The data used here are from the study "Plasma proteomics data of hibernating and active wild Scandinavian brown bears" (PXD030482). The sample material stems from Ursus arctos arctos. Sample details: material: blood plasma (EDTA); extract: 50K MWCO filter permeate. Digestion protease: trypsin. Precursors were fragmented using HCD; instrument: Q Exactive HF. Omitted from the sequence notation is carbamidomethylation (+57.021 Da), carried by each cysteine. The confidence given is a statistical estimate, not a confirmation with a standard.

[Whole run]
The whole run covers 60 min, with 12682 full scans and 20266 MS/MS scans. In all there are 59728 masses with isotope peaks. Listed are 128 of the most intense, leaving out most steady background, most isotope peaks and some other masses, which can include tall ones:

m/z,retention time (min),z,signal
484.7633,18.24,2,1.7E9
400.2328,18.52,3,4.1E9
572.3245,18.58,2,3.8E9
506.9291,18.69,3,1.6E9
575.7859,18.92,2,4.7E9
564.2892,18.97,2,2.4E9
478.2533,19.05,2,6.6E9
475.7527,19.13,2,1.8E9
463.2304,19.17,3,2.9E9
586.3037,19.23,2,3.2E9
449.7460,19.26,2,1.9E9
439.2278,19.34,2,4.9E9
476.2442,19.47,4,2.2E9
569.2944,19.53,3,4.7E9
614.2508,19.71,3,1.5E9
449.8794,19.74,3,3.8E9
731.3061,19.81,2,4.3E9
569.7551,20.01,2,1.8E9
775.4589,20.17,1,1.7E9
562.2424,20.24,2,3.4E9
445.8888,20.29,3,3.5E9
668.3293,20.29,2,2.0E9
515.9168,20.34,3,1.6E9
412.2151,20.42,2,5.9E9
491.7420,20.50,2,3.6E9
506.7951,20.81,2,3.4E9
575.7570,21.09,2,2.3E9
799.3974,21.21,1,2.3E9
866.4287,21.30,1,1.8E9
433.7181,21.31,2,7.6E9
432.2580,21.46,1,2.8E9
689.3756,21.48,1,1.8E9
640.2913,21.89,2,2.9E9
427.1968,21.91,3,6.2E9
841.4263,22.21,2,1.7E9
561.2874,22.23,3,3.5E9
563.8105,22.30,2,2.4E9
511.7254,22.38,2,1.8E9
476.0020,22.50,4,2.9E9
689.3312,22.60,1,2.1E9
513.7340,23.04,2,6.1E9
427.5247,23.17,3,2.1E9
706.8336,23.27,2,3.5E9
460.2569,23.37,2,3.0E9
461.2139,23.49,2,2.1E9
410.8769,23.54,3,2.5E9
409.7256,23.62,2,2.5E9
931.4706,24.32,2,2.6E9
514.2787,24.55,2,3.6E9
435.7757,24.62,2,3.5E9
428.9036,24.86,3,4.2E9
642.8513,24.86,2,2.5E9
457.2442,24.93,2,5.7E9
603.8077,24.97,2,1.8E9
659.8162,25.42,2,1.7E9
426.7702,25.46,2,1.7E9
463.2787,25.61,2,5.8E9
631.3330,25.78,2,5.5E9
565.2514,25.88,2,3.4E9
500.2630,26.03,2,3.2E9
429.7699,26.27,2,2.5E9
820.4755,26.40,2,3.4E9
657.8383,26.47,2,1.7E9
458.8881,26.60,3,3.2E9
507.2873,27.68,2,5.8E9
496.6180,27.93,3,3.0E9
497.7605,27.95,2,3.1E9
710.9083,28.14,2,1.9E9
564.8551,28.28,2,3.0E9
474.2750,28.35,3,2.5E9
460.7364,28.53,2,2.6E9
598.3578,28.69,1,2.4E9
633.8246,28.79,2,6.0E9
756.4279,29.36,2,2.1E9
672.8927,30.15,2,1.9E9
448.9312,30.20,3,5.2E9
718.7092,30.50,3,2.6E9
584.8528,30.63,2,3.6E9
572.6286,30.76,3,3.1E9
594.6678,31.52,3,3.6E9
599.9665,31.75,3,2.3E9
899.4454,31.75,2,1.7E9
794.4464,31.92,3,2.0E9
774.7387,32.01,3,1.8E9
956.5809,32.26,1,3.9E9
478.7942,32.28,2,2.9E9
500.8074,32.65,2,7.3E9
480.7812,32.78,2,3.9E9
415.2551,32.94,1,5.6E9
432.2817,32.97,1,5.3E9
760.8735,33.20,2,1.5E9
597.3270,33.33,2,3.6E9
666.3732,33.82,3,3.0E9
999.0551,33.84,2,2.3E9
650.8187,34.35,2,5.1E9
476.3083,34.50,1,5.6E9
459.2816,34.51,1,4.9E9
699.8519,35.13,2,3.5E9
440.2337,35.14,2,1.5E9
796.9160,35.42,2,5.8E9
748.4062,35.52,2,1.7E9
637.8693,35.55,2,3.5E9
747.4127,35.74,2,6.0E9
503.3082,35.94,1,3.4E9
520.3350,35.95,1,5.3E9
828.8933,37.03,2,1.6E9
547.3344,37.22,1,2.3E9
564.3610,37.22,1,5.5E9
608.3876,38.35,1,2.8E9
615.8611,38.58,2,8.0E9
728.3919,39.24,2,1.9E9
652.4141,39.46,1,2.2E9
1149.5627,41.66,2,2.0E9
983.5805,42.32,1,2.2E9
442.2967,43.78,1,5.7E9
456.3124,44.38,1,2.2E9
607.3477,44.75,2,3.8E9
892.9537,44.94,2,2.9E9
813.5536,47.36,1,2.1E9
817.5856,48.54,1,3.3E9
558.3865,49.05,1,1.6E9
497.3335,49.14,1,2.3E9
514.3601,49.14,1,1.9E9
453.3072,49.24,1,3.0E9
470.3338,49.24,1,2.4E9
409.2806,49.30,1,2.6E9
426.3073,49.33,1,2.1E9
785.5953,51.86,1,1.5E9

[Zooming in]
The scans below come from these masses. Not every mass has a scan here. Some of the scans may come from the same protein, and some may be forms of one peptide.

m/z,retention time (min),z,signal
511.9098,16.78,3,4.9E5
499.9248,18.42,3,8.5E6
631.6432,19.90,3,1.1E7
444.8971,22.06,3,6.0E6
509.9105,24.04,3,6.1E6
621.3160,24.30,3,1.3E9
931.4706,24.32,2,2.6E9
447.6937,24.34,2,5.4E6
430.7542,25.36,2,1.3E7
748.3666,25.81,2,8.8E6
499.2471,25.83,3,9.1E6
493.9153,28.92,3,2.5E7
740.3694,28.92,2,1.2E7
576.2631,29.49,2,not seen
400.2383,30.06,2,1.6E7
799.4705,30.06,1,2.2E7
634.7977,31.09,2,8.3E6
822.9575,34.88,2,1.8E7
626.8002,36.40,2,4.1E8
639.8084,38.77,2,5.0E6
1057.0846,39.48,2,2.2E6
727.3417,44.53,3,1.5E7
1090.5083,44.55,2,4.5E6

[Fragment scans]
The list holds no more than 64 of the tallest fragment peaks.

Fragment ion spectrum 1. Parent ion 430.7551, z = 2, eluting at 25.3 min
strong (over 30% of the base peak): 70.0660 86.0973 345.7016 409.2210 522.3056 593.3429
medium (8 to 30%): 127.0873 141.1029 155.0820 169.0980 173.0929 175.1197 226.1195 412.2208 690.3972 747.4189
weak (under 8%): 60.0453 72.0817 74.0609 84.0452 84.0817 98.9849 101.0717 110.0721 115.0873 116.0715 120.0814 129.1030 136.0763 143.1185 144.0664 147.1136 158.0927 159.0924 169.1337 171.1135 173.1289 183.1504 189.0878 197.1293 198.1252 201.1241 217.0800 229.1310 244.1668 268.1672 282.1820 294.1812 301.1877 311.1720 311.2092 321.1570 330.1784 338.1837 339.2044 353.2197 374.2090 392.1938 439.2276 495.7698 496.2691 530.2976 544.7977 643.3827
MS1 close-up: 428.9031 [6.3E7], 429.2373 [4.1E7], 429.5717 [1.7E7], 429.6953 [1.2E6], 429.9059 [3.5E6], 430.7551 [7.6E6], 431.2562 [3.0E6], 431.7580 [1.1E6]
Ion assignments: 175.12 = y1 +R, 338.18 = y2 +Y, 409.22 = y3 +A, 522.31 = y4 +L, 593.34 = y5 +A, 690.40 = y6 +P, 345.70 = y6++, 747.42 = y7 +G, 374.21 = y7++, 171.11 = b2 +LG, 268.17 = b3 +P, 339.20 = b4 +A, 158.09 = y1-NH3, 321.16 = y2-NH3, 392.19 = y3-NH3, 143.12 = a2, 311.21 = a4, 127.09 = internal-GP-CO, 141.10 = internal-PA-CO, 155.08 = internal-GP, 169.10 = internal-PA, 226.12 = internal-GPA, 282.18 = internal-PAL, 353.22 = internal-PALA, 70.07 = imm(P), 86.10 = imm(L/I), 136.08 = imm(Y)
Putative peptide: LGPALAYR
Match confidence: almost certain, 99%

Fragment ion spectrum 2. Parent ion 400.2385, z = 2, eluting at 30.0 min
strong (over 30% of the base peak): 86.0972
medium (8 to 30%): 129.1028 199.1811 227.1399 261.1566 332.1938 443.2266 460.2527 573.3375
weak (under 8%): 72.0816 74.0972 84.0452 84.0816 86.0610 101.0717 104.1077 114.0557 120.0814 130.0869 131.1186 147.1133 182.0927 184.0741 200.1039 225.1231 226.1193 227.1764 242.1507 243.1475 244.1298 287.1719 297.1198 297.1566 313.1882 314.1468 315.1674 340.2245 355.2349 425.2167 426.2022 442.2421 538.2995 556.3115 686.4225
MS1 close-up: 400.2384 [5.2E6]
Ion assignments: 147.11 = y1 +K, 261.16 = y2 +N, 332.19 = y3 +A, 460.25 = y4 +Q, 573.34 = y5 +L, 287.17 = y5++, 686.42 = y6 +L, 114.06 = b1 +(+42.01)-A, 227.14 = b2 +L, 340.22 = b3 +L, 129.10 = y1-H2O, 130.09 = y1-NH3, 243.15 = y2-H2O, 244.13 = y2-NH3, 315.17 = y3-NH3, 442.24 = y4-H2O, 443.23 = y4-NH3, 556.31 = y5-NH3, 86.06 = a1, 199.18 = internal-LL-CO, 200.10 = internal-QA, 227.18 = internal-LL, 242.15 = internal-LQ, 313.19 = internal-LQA, 314.15 = internal-QAN, 355.23 = internal-LLQ, 84.05 = imm(Q-NH3), 84.08 = imm(K-NH3), 86.10 = imm(L/I), 101.07 = imm(Q)
Putative peptide: (+42.01)-ALLQANK
Match confidence: almost certain, 99%

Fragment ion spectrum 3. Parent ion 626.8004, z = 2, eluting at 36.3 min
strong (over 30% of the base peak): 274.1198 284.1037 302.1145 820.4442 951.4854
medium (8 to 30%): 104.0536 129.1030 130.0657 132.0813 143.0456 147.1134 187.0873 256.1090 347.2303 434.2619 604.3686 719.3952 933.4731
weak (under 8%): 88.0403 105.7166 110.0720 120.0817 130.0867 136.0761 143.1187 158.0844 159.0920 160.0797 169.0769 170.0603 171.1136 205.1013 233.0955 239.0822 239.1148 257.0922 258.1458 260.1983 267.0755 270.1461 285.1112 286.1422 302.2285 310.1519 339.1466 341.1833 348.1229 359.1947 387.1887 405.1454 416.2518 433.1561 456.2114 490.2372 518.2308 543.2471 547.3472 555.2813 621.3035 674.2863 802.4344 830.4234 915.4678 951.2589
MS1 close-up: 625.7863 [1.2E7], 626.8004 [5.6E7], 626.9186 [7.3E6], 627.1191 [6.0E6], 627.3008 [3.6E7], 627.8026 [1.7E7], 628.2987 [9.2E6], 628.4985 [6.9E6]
Ion assignments: 147.11 = y1 +K, 260.20 = y2 +L, 347.23 = y3 +S, 434.26 = y4 +S, 547.35 = y5 +I, 604.37 = y6 +G, 719.40 = y7 +D, 820.44 = y8 +T, 951.49 = y9 +M, 302.11 = b2 +DW, 433.16 = b3 +M, 129.10 = y1-H2O, 130.09 = y1-NH3, 416.25 = y4-H2O, 802.43 = y8-H2O, 933.47 = y9-H2O, 284.10 = b2-H2O, 88.04 = a1, 274.12 = a2, 143.12 = internal-GI-CO, 171.11 = internal-GI, 205.10 = internal-MT-CO, 233.10 = internal-MT, 258.15 = internal-GIS, 286.14 = internal-DGI, 348.12 = internal-MTD, 387.19 = internal-TDGI, 405.15 = internal-MTDG, 104.05 = imm(M), 159.09 = imm(W)
Putative peptide: DWMTDGISSLK
Match confidence: almost certain, 99%

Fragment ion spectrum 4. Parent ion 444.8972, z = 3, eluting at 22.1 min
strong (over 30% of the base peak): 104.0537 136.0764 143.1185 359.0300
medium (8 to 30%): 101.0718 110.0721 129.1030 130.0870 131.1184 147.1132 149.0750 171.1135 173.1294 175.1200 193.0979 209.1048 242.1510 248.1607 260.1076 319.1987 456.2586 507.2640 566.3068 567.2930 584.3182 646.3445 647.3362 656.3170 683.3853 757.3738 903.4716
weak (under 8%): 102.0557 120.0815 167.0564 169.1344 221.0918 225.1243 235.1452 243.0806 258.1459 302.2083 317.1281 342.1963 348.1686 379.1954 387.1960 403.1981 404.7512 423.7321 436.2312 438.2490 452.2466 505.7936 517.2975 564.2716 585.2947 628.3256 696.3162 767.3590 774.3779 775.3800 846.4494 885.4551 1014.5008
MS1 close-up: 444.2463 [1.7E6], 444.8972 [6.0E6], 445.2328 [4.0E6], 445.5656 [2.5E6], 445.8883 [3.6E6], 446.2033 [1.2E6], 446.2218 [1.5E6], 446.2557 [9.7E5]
Ion assignments: 147.11 = y1 +K, 248.16 = y2 +T, 319.20 = y3 +A, 456.26 = y4 +H, 584.32 = y5 +Q, 683.39 = y6 +V, 342.20 = y6++, 846.45 = y7 +Y, 423.73 = y7++, 903.47 = y8 +G, 171.11 = b2 +GL, 129.10 = y1-H2O, 130.09 = y1-NH3, 438.25 = y4-H2O, 566.31 = y5-H2O, 567.29 = y5-NH3, 885.46 = y8-H2O, 507.26 = y9-H2O++, 143.12 = a2, 193.10 = internal-GY-CO, 209.10 = internal-HA, 221.09 = internal-GY, 260.11 = internal-MQ, 317.13 = internal-MQG, 436.23 = internal-VQHA, 101.07 = imm(Q), 104.05 = imm(M), 110.07 = imm(H), 136.08 = imm(Y)
Putative peptide: GLMQGYVQHATK
Match confidence: almost certain, 99%

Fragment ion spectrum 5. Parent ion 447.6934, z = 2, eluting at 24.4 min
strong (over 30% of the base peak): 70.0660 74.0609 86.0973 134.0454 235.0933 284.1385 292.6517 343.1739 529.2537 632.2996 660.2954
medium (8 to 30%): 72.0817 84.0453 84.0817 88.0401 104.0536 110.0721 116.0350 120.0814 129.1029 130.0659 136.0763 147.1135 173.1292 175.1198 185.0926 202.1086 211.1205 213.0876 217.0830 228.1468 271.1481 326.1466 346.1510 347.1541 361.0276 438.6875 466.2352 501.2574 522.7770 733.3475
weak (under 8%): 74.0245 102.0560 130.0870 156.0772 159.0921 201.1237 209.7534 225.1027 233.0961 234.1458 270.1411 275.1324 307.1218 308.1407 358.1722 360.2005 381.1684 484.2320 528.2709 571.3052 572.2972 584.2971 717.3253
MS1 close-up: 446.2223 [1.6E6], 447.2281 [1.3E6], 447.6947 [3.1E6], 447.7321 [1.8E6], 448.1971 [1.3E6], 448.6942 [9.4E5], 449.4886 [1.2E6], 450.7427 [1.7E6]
Ion assignments: 134.05 = y1 +D, 235.09 = y2 +T, 228.15 = b2 +AR, 343.17 = b3 +D, 529.25 = b4 +W, 660.30 = b5 +M, 116.04 = y1-H2O, 217.08 = y2-H2O, 211.12 = b2-NH3, 326.15 = b3-NH3, 501.26 = a4, 632.30 = a5, 438.69 = precursor-H2O++, 74.06 = imm(T), 88.04 = imm(D), 104.05 = imm(M), 159.09 = imm(W)
Putative peptide: ARDWMTD
Match confidence: almost certain, 98%

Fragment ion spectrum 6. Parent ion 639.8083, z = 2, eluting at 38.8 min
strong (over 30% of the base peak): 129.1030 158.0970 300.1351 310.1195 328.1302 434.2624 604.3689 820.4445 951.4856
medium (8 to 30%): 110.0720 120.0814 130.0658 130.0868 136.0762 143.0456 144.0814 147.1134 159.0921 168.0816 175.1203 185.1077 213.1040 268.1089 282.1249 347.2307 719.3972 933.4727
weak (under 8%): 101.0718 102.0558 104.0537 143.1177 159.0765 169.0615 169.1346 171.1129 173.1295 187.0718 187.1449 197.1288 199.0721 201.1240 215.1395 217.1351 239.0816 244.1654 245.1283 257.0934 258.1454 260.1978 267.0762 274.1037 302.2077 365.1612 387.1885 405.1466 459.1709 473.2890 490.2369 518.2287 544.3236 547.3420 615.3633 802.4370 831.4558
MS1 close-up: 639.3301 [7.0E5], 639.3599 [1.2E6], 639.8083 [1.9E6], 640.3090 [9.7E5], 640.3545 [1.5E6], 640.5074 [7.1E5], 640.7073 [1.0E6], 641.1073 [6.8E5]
Relative to scan 3, the neutral mass is about 26.02 Da heavier. Shared peaks include scan 3's y2, y3, y4, y5, y6, y7, y8 and y9. Shifted by that mass: scan 3's b2 to 328.13, b3 to 459.17.
Ion assignments: 147.11 = y1 +K, 260.20 = y2 +L, 347.23 = y3 +S, 434.26 = y4 +S, 547.34 = y5 +I, 604.37 = y6 +G, 719.40 = y7 +D, 820.44 = y8 +T, 951.49 = y9 +M, 328.13 = b2 +(+26.02)-DW, 459.17 = b3 +M, 129.10 = y1-H2O, 130.09 = y1-NH3, 802.44 = y8-H2O, 933.47 = y9-H2O, 310.12 = b2-H2O, 300.14 = a2, 143.12 = internal-GI-CO, 171.11 = internal-GI, 173.13 = internal-IS-CO, 201.12 = internal-IS, 258.15 = internal-GIS, 274.10 = internal-TDG, 387.19 = internal-TDGI, 405.15 = internal-MTDG, 104.05 = imm(M), 159.09 = imm(W)
Putative peptide: (+26.02)-DWMTDGISSLK
Match confidence: more likely than not, 70%

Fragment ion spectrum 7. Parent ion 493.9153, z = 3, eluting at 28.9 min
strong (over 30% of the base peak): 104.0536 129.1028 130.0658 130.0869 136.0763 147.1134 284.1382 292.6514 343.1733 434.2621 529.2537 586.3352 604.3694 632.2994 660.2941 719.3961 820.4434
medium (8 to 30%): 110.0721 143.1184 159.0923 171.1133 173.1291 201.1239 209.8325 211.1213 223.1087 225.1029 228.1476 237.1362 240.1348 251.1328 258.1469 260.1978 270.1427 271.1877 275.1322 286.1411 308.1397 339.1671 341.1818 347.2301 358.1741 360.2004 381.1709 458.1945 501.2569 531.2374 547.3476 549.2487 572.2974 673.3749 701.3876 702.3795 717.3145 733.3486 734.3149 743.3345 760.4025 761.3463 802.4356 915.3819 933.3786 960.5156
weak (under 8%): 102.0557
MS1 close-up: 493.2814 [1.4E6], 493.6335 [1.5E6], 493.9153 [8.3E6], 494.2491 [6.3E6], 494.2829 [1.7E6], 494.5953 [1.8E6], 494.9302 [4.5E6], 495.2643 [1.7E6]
Against scan 3, this peptide measures about 227.14 Da heavier. The peaks in common include scan 3's y1, y2, y3, y4, y5, y6, y7 and y8. Moved by the same mass: that scan's b2 to 529.25 (b4 here), b3 to 660.29 (b5 here).
Ion assignments: 147.11 = y1 +K, 260.20 = y2 +L, 347.23 = y3 +S, 434.26 = y4 +S, 547.35 = y5 +I, 604.37 = y6 +G, 719.40 = y7 +D, 360.20 = y7++, 820.44 = y8 +T, 228.15 = b2 +AR, 343.17 = b3 +D, 529.25 = b4 +W, 660.29 = b5 +M, 761.35 = b6 +T, 381.17 = b6++, 129.10 = y1-H2O, 130.09 = y1-NH3, 701.39 = y7-H2O, 802.44 = y8-H2O, 211.12 = b2-NH3, 743.33 = b6-H2O, 915.38 = b8-H2O, 458.19 = b8-H2O++, 501.26 = a4, 632.30 = a5, 733.35 = a6, 143.12 = internal-GI-CO, 171.11 = internal-GI, 173.13 = internal-IS-CO, 201.12 = internal-IS, 240.13 = internal-GIS-H2O, 258.15 = internal-GIS, 286.14 = internal-DGI, 104.05 = imm(M), 159.09 = imm(W)
Putative peptide: ARDWMTDGISSLK
Match confidence: almost certain, 99%

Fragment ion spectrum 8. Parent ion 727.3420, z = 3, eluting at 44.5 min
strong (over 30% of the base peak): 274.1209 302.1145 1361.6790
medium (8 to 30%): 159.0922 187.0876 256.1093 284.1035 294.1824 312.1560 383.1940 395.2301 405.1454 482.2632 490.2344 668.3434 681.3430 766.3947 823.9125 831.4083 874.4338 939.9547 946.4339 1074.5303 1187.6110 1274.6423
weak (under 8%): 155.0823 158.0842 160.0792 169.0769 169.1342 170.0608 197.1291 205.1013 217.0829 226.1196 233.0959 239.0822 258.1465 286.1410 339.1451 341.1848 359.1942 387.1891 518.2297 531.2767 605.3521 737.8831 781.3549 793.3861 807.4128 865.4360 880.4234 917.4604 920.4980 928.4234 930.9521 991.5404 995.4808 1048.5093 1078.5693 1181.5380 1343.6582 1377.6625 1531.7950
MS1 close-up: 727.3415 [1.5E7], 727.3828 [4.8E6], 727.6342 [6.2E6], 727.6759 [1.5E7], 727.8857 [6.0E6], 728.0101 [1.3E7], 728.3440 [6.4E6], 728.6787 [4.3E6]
Against scan 3, this peptide measures about 927.42 Da heavier. The peaks in common include that scan's b2. Shifted by that mass: that scan's y1 to 1074.53 (y8 here), y2 to 1187.61 (y9 here), y3 to 1274.64 (y10 here), y4 to 1361.68 (y11 here), y6 to 1531.80 (y13 here).
Ion assignments: 294.18 = y2 +FK, 395.23 = y3 +T, 482.26 = y4 +S, 668.34 = y5 +W, 831.41 = y6 +Y, 946.43 = y7 +D, 1074.53 = y8 +K, 1187.61 = y9 +L, 1274.64 = y10 +S, 1361.68 = y11 +S, 681.34 = y11++, 737.88 = y12++ +I, 1531.80 = y13 +G, 766.39 = y13++, 823.91 = y14++ +D, 874.43 = y15++ +T, 939.95 = y16++ +M, 302.11 = b2 +DW, 928.42 = y7-H2O, 1343.66 = y11-H2O, 865.44 = y15-H2O++, 930.95 = y16-H2O++, 284.10 = b2-H2O, 274.12 = a2, 205.10 = internal-MT-CO, 217.08 = internal-TD, 233.10 = internal-MT, 258.15 = internal-GIS, 286.14 = internal-DGI, 387.19 = internal-TDGI, 405.15 = internal-MTDG, 159.09 = imm(W)
Putative peptide: DWMTDGISSLKDYWSTFK
Match confidence: almost certain, 99%

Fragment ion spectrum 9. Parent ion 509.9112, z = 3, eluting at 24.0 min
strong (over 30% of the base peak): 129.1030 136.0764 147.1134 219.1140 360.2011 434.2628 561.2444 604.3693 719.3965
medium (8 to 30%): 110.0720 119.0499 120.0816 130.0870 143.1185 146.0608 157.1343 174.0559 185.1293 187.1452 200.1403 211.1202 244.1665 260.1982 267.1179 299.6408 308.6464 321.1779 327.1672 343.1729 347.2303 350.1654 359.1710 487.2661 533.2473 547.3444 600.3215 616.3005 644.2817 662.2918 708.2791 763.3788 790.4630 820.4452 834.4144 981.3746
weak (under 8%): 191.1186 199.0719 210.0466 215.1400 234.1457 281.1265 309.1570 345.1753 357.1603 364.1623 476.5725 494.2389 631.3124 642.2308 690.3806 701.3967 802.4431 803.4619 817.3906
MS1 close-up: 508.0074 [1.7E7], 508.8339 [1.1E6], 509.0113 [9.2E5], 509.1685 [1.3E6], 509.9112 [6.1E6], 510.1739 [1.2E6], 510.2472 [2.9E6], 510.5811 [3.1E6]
Relative to scan 7, the neutral mass is about 47.99 Da heavier. Shared peaks include scan 7's y2, y3, y4, y5, y6, y7, y7++ and y8. Shifted by that mass: that scan's b5 to 708.28.
Ion assignments: 147.11 = y1 +K, 260.20 = y2 +L, 347.23 = y3 +S, 434.26 = y4 +S, 547.34 = y5 +I, 604.37 = y6 +G, 719.40 = y7 +D, 360.20 = y7++, 820.45 = y8 +T, 343.17 = b3 +ARD, 561.24 = b4 +W(+31.99), 281.13 = b4++, 708.28 = b5 +M(+15.99), 981.37 = b8 +TDG, 129.10 = y1-H2O, 130.09 = y1-NH3, 211.12 = b2-NH3, 644.28 = b5-CH4SO, 533.25 = a4, 345.18 = internal-GISS
Putative peptide: ARDW(+31.99)M(+15.99)TDGISSLK
Match confidence: highly likely, 90%

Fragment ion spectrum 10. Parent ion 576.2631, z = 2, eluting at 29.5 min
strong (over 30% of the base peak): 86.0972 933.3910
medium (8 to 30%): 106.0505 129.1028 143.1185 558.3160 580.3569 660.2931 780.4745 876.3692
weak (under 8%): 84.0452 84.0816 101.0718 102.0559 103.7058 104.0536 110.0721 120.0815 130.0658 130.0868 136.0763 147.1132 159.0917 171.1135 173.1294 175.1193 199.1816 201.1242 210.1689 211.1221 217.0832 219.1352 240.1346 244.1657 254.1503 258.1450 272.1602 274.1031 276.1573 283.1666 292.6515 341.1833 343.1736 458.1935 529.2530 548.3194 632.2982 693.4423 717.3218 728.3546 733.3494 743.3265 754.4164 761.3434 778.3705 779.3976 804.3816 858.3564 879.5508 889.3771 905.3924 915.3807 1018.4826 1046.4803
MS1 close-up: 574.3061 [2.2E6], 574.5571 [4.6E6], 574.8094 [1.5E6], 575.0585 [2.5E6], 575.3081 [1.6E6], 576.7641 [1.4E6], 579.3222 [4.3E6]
Compared with scan 5, the neutral mass is about 257.14 Da heavier. Recurring here: that scan's b3, b4 and b5.
Ion assignments: 106.05 = y1 +S, 219.14 = y2 +I, 276.16 = y3 +G, 343.17 = b3 +ARD, 529.25 = b4 +W, 660.29 = b5 +M, 761.34 = b6 +T, 876.37 = b7 +D, 933.39 = b8 +G, 1046.48 = b9 +I, 201.12 = y2-H2O, 258.15 = y3-H2O, 211.12 = b2-NH3, 743.33 = b6-H2O, 858.36 = b7-H2O, 915.38 = b8-H2O, 458.19 = b8-H2O++, 632.30 = a5, 733.35 = a6, 905.39 = a8, 1018.48 = a9, 143.12 = internal-GI-CO, 171.11 = internal-GI, 217.08 = internal-TD, 274.10 = internal-TDG, 86.10 = imm(L/I), 104.05 = imm(M), 159.09 = imm(W)
Putative peptide: ARDWMTDGIS
Match confidence: almost certain, 99%

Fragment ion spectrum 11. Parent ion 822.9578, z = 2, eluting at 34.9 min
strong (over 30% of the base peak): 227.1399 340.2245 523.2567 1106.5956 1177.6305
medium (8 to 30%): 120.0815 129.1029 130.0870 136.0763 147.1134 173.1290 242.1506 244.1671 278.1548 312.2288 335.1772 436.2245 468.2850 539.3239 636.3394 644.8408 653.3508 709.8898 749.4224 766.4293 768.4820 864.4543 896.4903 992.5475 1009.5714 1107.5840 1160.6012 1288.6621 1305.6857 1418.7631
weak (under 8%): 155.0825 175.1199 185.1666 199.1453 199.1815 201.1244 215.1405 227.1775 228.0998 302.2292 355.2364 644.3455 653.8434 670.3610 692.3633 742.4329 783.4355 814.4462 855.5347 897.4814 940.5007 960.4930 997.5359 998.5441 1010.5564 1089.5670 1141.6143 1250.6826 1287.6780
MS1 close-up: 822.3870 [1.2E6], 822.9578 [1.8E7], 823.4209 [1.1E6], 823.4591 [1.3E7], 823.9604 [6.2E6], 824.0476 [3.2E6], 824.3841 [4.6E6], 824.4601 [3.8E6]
Relative to scan 2, the neutral mass is about 845.44 Da heavier. Recurring here: that scan's b2, b3 and y1. Moved by the same mass, divided by the ion's charge: that scan's y2 to 1106.60 (y10 here), y3 to 1177.63 (y11 here), y4 to 1305.69 (y12 here), y5 to 1418.76 (y13 here), y5++ to 709.89 (y13++ here).
Ion assignments: 147.11 = y1 +K, 278.15 = y2 +M, 335.18 = y3 +G, 436.22 = y4 +T, 523.26 = y5 +S, 636.34 = y6 +I, 749.42 = y7 +L, 864.45 = y8 +D, 992.55 = y9 +K, 1106.60 = y10 +N, 1177.63 = y11 +A, 1305.69 = y12 +Q, 1418.76 = y13 +L, 709.89 = y13++, 766.43 = y14++ +L, 227.14 = b2 +(+42.01)-AL, 340.22 = b3 +L, 468.29 = b4 +Q, 539.32 = b5 +A, 896.49 = b8 +NKD, 1009.57 = b9 +L, 129.10 = y1-H2O, 130.09 = y1-NH3, 1089.57 = y10-NH3, 1160.60 = y11-NH3, 1287.68 = y12-H2O, 1288.66 = y12-NH3, 644.35 = y12-H2O++, 644.84 = y12-NH3++, 199.15 = a2, 312.23 = a3, 814.45 = precursor-NH3++, 173.13 = internal-IS-CO, 199.18 = internal-LL-CO, 201.12 = internal-IS, 227.18 = internal-LL, 242.15 = internal-LQ, 355.24 = internal-LLQ
Putative peptide: (+42.01)-ALLQANKDLISTGMK
Match confidence: almost certain, 99%

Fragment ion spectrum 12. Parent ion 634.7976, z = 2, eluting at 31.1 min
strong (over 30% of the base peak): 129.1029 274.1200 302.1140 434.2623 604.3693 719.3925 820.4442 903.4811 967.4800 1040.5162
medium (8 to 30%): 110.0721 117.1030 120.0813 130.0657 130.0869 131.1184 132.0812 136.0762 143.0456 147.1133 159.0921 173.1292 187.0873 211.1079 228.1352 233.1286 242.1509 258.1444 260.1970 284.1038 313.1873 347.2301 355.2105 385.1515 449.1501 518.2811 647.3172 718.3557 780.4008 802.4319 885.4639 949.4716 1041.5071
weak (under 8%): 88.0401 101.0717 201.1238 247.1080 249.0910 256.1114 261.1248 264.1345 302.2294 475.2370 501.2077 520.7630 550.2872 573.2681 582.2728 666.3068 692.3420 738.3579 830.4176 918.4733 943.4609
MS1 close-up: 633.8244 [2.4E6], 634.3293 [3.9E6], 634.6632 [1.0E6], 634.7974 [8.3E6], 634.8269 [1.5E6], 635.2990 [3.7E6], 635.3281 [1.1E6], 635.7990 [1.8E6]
Against scan 3, this peptide measures about 15.99 Da heavier. Recurring here: scan 3's b2, y1, y2, y3, y4, y6, y7 and y8. Moved by the same mass: that scan's b3 to 449.15, y9 to 967.48.
Ion assignments: 147.11 = y1 +K, 260.20 = y2 +L, 347.23 = y3 +S, 434.26 = y4 +S, 604.37 = y6 +GI, 719.39 = y7 +D, 820.44 = y8 +T, 967.48 = y9 +M(+15.99), 302.11 = b2 +DW, 449.15 = b3 +M(+15.99), 129.10 = y1-H2O, 130.09 = y1-NH3, 802.43 = y8-H2O, 903.48 = y9-CH4SO, 949.47 = y9-H2O, 475.24 = y9-H2O++, 284.10 = b2-H2O, 385.15 = b3-CH4SO, 88.04 = a1, 274.12 = a2, 173.13 = internal-IS-CO, 201.12 = internal-IS, 249.09 = internal-M(+15.99)T, 258.14 = internal-GIS, 159.09 = imm(W)
Putative peptide: DWM(+15.99)TDGISSLK
Match confidence: almost certain, 99%

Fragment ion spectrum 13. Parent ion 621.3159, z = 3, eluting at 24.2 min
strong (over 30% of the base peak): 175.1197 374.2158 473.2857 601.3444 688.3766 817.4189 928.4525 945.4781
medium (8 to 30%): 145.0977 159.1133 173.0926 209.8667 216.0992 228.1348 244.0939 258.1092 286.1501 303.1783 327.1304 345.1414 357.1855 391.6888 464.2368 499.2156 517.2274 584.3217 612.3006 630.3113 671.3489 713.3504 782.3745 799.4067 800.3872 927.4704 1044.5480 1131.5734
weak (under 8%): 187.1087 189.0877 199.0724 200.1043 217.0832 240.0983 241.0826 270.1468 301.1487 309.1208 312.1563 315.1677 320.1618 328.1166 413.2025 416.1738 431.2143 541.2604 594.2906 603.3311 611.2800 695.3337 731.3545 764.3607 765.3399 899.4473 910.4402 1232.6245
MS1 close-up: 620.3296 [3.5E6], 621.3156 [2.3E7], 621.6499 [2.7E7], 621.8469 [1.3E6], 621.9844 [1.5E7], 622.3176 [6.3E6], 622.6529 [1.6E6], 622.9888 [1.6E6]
Ion assignments: 175.12 = y1 +R, 303.18 = y2 +Q, 374.22 = y3 +A, 473.29 = y4 +V, 601.34 = y5 +Q, 688.38 = y6 +S, 817.42 = y7 +E, 945.48 = y8 +Q, 1044.55 = y9 +V, 1131.57 = y10 +S, 1232.62 = y11 +T, 173.09 = b2 +TA, 301.15 = b3 +Q, 517.23 = b5 +DT, 630.31 = b6 +L, 731.35 = b7 +T, 286.15 = y2-NH3, 357.19 = y3-NH3, 584.32 = y5-NH3, 671.35 = y6-NH3, 799.41 = y7-H2O, 927.47 = y8-H2O, 928.45 = y8-NH3, 464.24 = y8-H2O++, 499.22 = b5-H2O, 612.30 = b6-H2O, 713.35 = b7-H2O, 800.39 = b8-H2O, 899.45 = b9-H2O, 145.10 = a2, 159.11 = internal-SV-CO, 187.11 = internal-SV, 189.09 = internal-TS, 199.07 = internal-DT-H2O, 200.10 = internal-AQ, 216.10 = internal-SQ, 217.08 = internal-DT, 228.13 = internal-VQ, 240.10 = internal-QE-H2O, 244.09 = internal-QD, 258.11 = internal-QE, 315.17 = internal-SVQ, 327.13 = internal-QDT-H2O, 345.14 = internal-QDT, 431.21 = internal-DTLT
Putative peptide: TAQDTLTSVQESQVAQR
Match confidence: almost certain, 99%

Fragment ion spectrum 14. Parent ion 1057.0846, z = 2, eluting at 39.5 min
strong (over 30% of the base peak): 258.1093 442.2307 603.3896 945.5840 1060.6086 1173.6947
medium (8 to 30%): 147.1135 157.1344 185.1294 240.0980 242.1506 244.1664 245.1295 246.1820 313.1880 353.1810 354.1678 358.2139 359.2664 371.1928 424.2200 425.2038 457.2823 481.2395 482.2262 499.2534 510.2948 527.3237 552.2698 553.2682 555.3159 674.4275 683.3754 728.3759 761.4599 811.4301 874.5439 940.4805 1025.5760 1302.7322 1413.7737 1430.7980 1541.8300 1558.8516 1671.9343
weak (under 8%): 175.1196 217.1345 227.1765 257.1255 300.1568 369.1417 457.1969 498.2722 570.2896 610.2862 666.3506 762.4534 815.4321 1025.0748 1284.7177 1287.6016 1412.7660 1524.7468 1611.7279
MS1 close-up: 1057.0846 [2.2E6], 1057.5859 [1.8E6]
Ion assignments: 147.11 = y1 +K, 246.18 = y2 +V, 359.27 = y3 +L, 603.39 = y5 +PF, 674.43 = y6 +A, 761.46 = y7 +S, 874.54 = y8 +L, 945.58 = y9 +A, 1060.61 = y10 +N(+0.98), 1173.69 = y11 +L, 1302.73 = y12 +E, 1430.80 = y13 +Q, 1558.85 = y14 +Q, 1671.93 = y15 +L, 185.13 = b2 +AL, 313.19 = b3 +Q, 442.23 = b4 +E, 555.32 = b5 +L, 683.38 = b6 +Q, 811.43 = b7 +Q, 940.48 = b8 +E, 1284.72 = y12-H2O, 1413.77 = y13-NH3, 1541.83 = y14-NH3, 424.22 = b4-H2O, 425.20 = b4-NH3, 666.35 = b6-NH3, 157.13 = a2, 527.32 = a5, 217.13 = internal-PF-CO, 240.10 = internal-QE-H2O, 242.15 = internal-LQ, 245.13 = internal-PF, 257.13 = internal-QQ, 258.11 = internal-QE, 300.16 = internal-LN(+0.98)A, 353.18 = internal-LQE-H2O, 358.21 = internal-PFL, 371.19 = internal-LQE, 457.28 = internal-PFLV, 499.25 = internal-QELQ
Putative peptide: ALQELQQELN(+0.98)ALSAPFLVK
Match confidence: almost certain, 99%

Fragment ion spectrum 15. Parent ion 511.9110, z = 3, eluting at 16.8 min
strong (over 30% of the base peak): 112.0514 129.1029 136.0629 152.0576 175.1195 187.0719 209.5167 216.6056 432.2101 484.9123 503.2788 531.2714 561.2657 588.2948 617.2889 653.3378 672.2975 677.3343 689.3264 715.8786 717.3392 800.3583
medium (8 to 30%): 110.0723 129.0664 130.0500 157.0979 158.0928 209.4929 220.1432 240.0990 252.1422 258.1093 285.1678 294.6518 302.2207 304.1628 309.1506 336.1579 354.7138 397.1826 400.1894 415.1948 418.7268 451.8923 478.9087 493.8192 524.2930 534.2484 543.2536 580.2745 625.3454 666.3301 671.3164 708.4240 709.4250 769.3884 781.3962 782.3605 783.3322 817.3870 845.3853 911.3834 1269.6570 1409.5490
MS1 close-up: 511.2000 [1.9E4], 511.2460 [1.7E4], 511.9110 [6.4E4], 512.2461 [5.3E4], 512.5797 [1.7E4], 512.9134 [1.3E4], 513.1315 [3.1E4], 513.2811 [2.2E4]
Ion assignments: 175.12 = y1 +R, 304.16 = y2 +E, 561.27 = y4 +EQ, 689.33 = y5 +Q, 817.39 = y6 +Q, 285.17 = b2 +RQ, 432.21 = b3 +M(+15.99), 216.61 = b3++, 531.27 = b4 +V, 588.29 = b5 +G, 294.65 = b5++, 717.34 = b6 +E, 158.09 = y1-NH3, 415.19 = y3-NH3, 543.25 = y4-H2O, 671.32 = y5-H2O, 672.30 = y5-NH3, 336.16 = y5-H2O++, 800.36 = y6-NH3, 400.19 = y6-H2O++, 524.29 = b5-CH4SO, 653.34 = b6-CH4SO, 781.40 = b7-CH4SO, 503.28 = a4, 129.10 = internal-VG-CO, 157.10 = internal-VG, 187.07 = internal-GE, 240.10 = internal-EQ-H2O, 258.11 = internal-EQ
Putative peptide: RQM(+15.99)VGEQQEQER
Match confidence: almost certain, 99%

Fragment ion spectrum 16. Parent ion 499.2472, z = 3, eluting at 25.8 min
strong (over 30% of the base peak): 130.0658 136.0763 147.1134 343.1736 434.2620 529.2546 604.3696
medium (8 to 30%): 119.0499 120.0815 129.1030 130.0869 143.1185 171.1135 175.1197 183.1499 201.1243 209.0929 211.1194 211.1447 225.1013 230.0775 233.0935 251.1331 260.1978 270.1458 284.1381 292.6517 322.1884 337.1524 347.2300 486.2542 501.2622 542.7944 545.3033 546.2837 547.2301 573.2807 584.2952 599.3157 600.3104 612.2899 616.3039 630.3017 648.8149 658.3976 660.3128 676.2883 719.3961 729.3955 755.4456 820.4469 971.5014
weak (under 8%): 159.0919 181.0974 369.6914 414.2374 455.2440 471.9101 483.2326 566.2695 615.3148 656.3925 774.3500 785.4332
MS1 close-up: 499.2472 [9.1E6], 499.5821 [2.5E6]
Compared with scan 7, this peptide measures about 16.00 Da heavier. The peaks in common include that scan's b4, y1, y2, y3, y4, y6, y7 and y8. Shifted by that mass: scan 7's b5 to 676.29.
Ion assignments: 147.11 = y1 +K, 260.20 = y2 +L, 347.23 = y3 +S, 434.26 = y4 +S, 604.37 = y6 +GI, 719.40 = y7 +D, 820.45 = y8 +T, 343.17 = b3 +ARD, 529.25 = b4 +W, 676.29 = b5 +M(+15.99), 129.10 = y1-H2O, 130.09 = y1-NH3, 211.12 = b2-NH3, 612.29 = b5-CH4SO, 501.26 = a4, 159.09 = imm(W)
Putative peptide: ARDWM(+15.99)TDGISSLK
Match confidence: almost certain, 99%

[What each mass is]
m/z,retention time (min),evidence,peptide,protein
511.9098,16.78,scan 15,RQM(+15.99)VGEQQEQER,AHSP
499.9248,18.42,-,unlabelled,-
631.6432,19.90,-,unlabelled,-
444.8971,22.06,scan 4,GLMQGYVQHATK,APOC3
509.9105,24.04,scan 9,ARDW(+31.99)M(+15.99)TDGISSLK,APOC3
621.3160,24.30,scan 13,TAQDTLTSVQESQVAQR,APOC3
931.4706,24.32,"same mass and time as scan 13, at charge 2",TAQDTLTSVQESQVAQR,APOC3
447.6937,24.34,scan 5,ARDWMTD,APOC3
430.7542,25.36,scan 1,LGPALAYR,AHSG
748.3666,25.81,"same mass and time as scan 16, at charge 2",ARDWM(+15.99)TDGISSLK,APOC3
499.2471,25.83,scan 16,ARDWM(+15.99)TDGISSLK,APOC3
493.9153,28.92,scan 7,ARDWMTDGISSLK,APOC3
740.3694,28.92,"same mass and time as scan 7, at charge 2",ARDWMTDGISSLK,APOC3
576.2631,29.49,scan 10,ARDWMTDGIS,APOC3
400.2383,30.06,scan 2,(+42.01)-ALLQANK,AHSP
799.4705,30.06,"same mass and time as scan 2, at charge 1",(+42.01)-ALLQANK,AHSP
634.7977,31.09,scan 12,DWM(+15.99)TDGISSLK,APOC3
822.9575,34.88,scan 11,(+42.01)-ALLQANKDLISTGMK,AHSP
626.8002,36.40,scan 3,DWMTDGISSLK,APOC3
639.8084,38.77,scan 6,(+26.02)-DWMTDGISSLK (uncertain),"APOC3, if the peptide is right"
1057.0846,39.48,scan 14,ALQELQQELN(+0.98)ALSAPFLVK,AHSP
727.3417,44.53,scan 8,DWMTDGISSLKDYWSTFK,APOC3
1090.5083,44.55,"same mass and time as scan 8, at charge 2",DWMTDGISSLKDYWSTFK,APOC3

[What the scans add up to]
- Scans 2, 11, 14 and 15: 4 peptides of Alpha-hemoglobin-stabilizing protein (AHSP, A0A452R912, Ursus americanus). These scans cover residues 2-16 and 54-84 of its 99 residues.
- Scans 3, 4, 5, 7, 8, 9, 10, 12, 13 and 16: 7 peptides of Apolipoprotein C-III (APOC3, A0A452S109, Ursus americanus). These scans cover residues 30-78 of its 100 residues. Scan 6 may belong here too.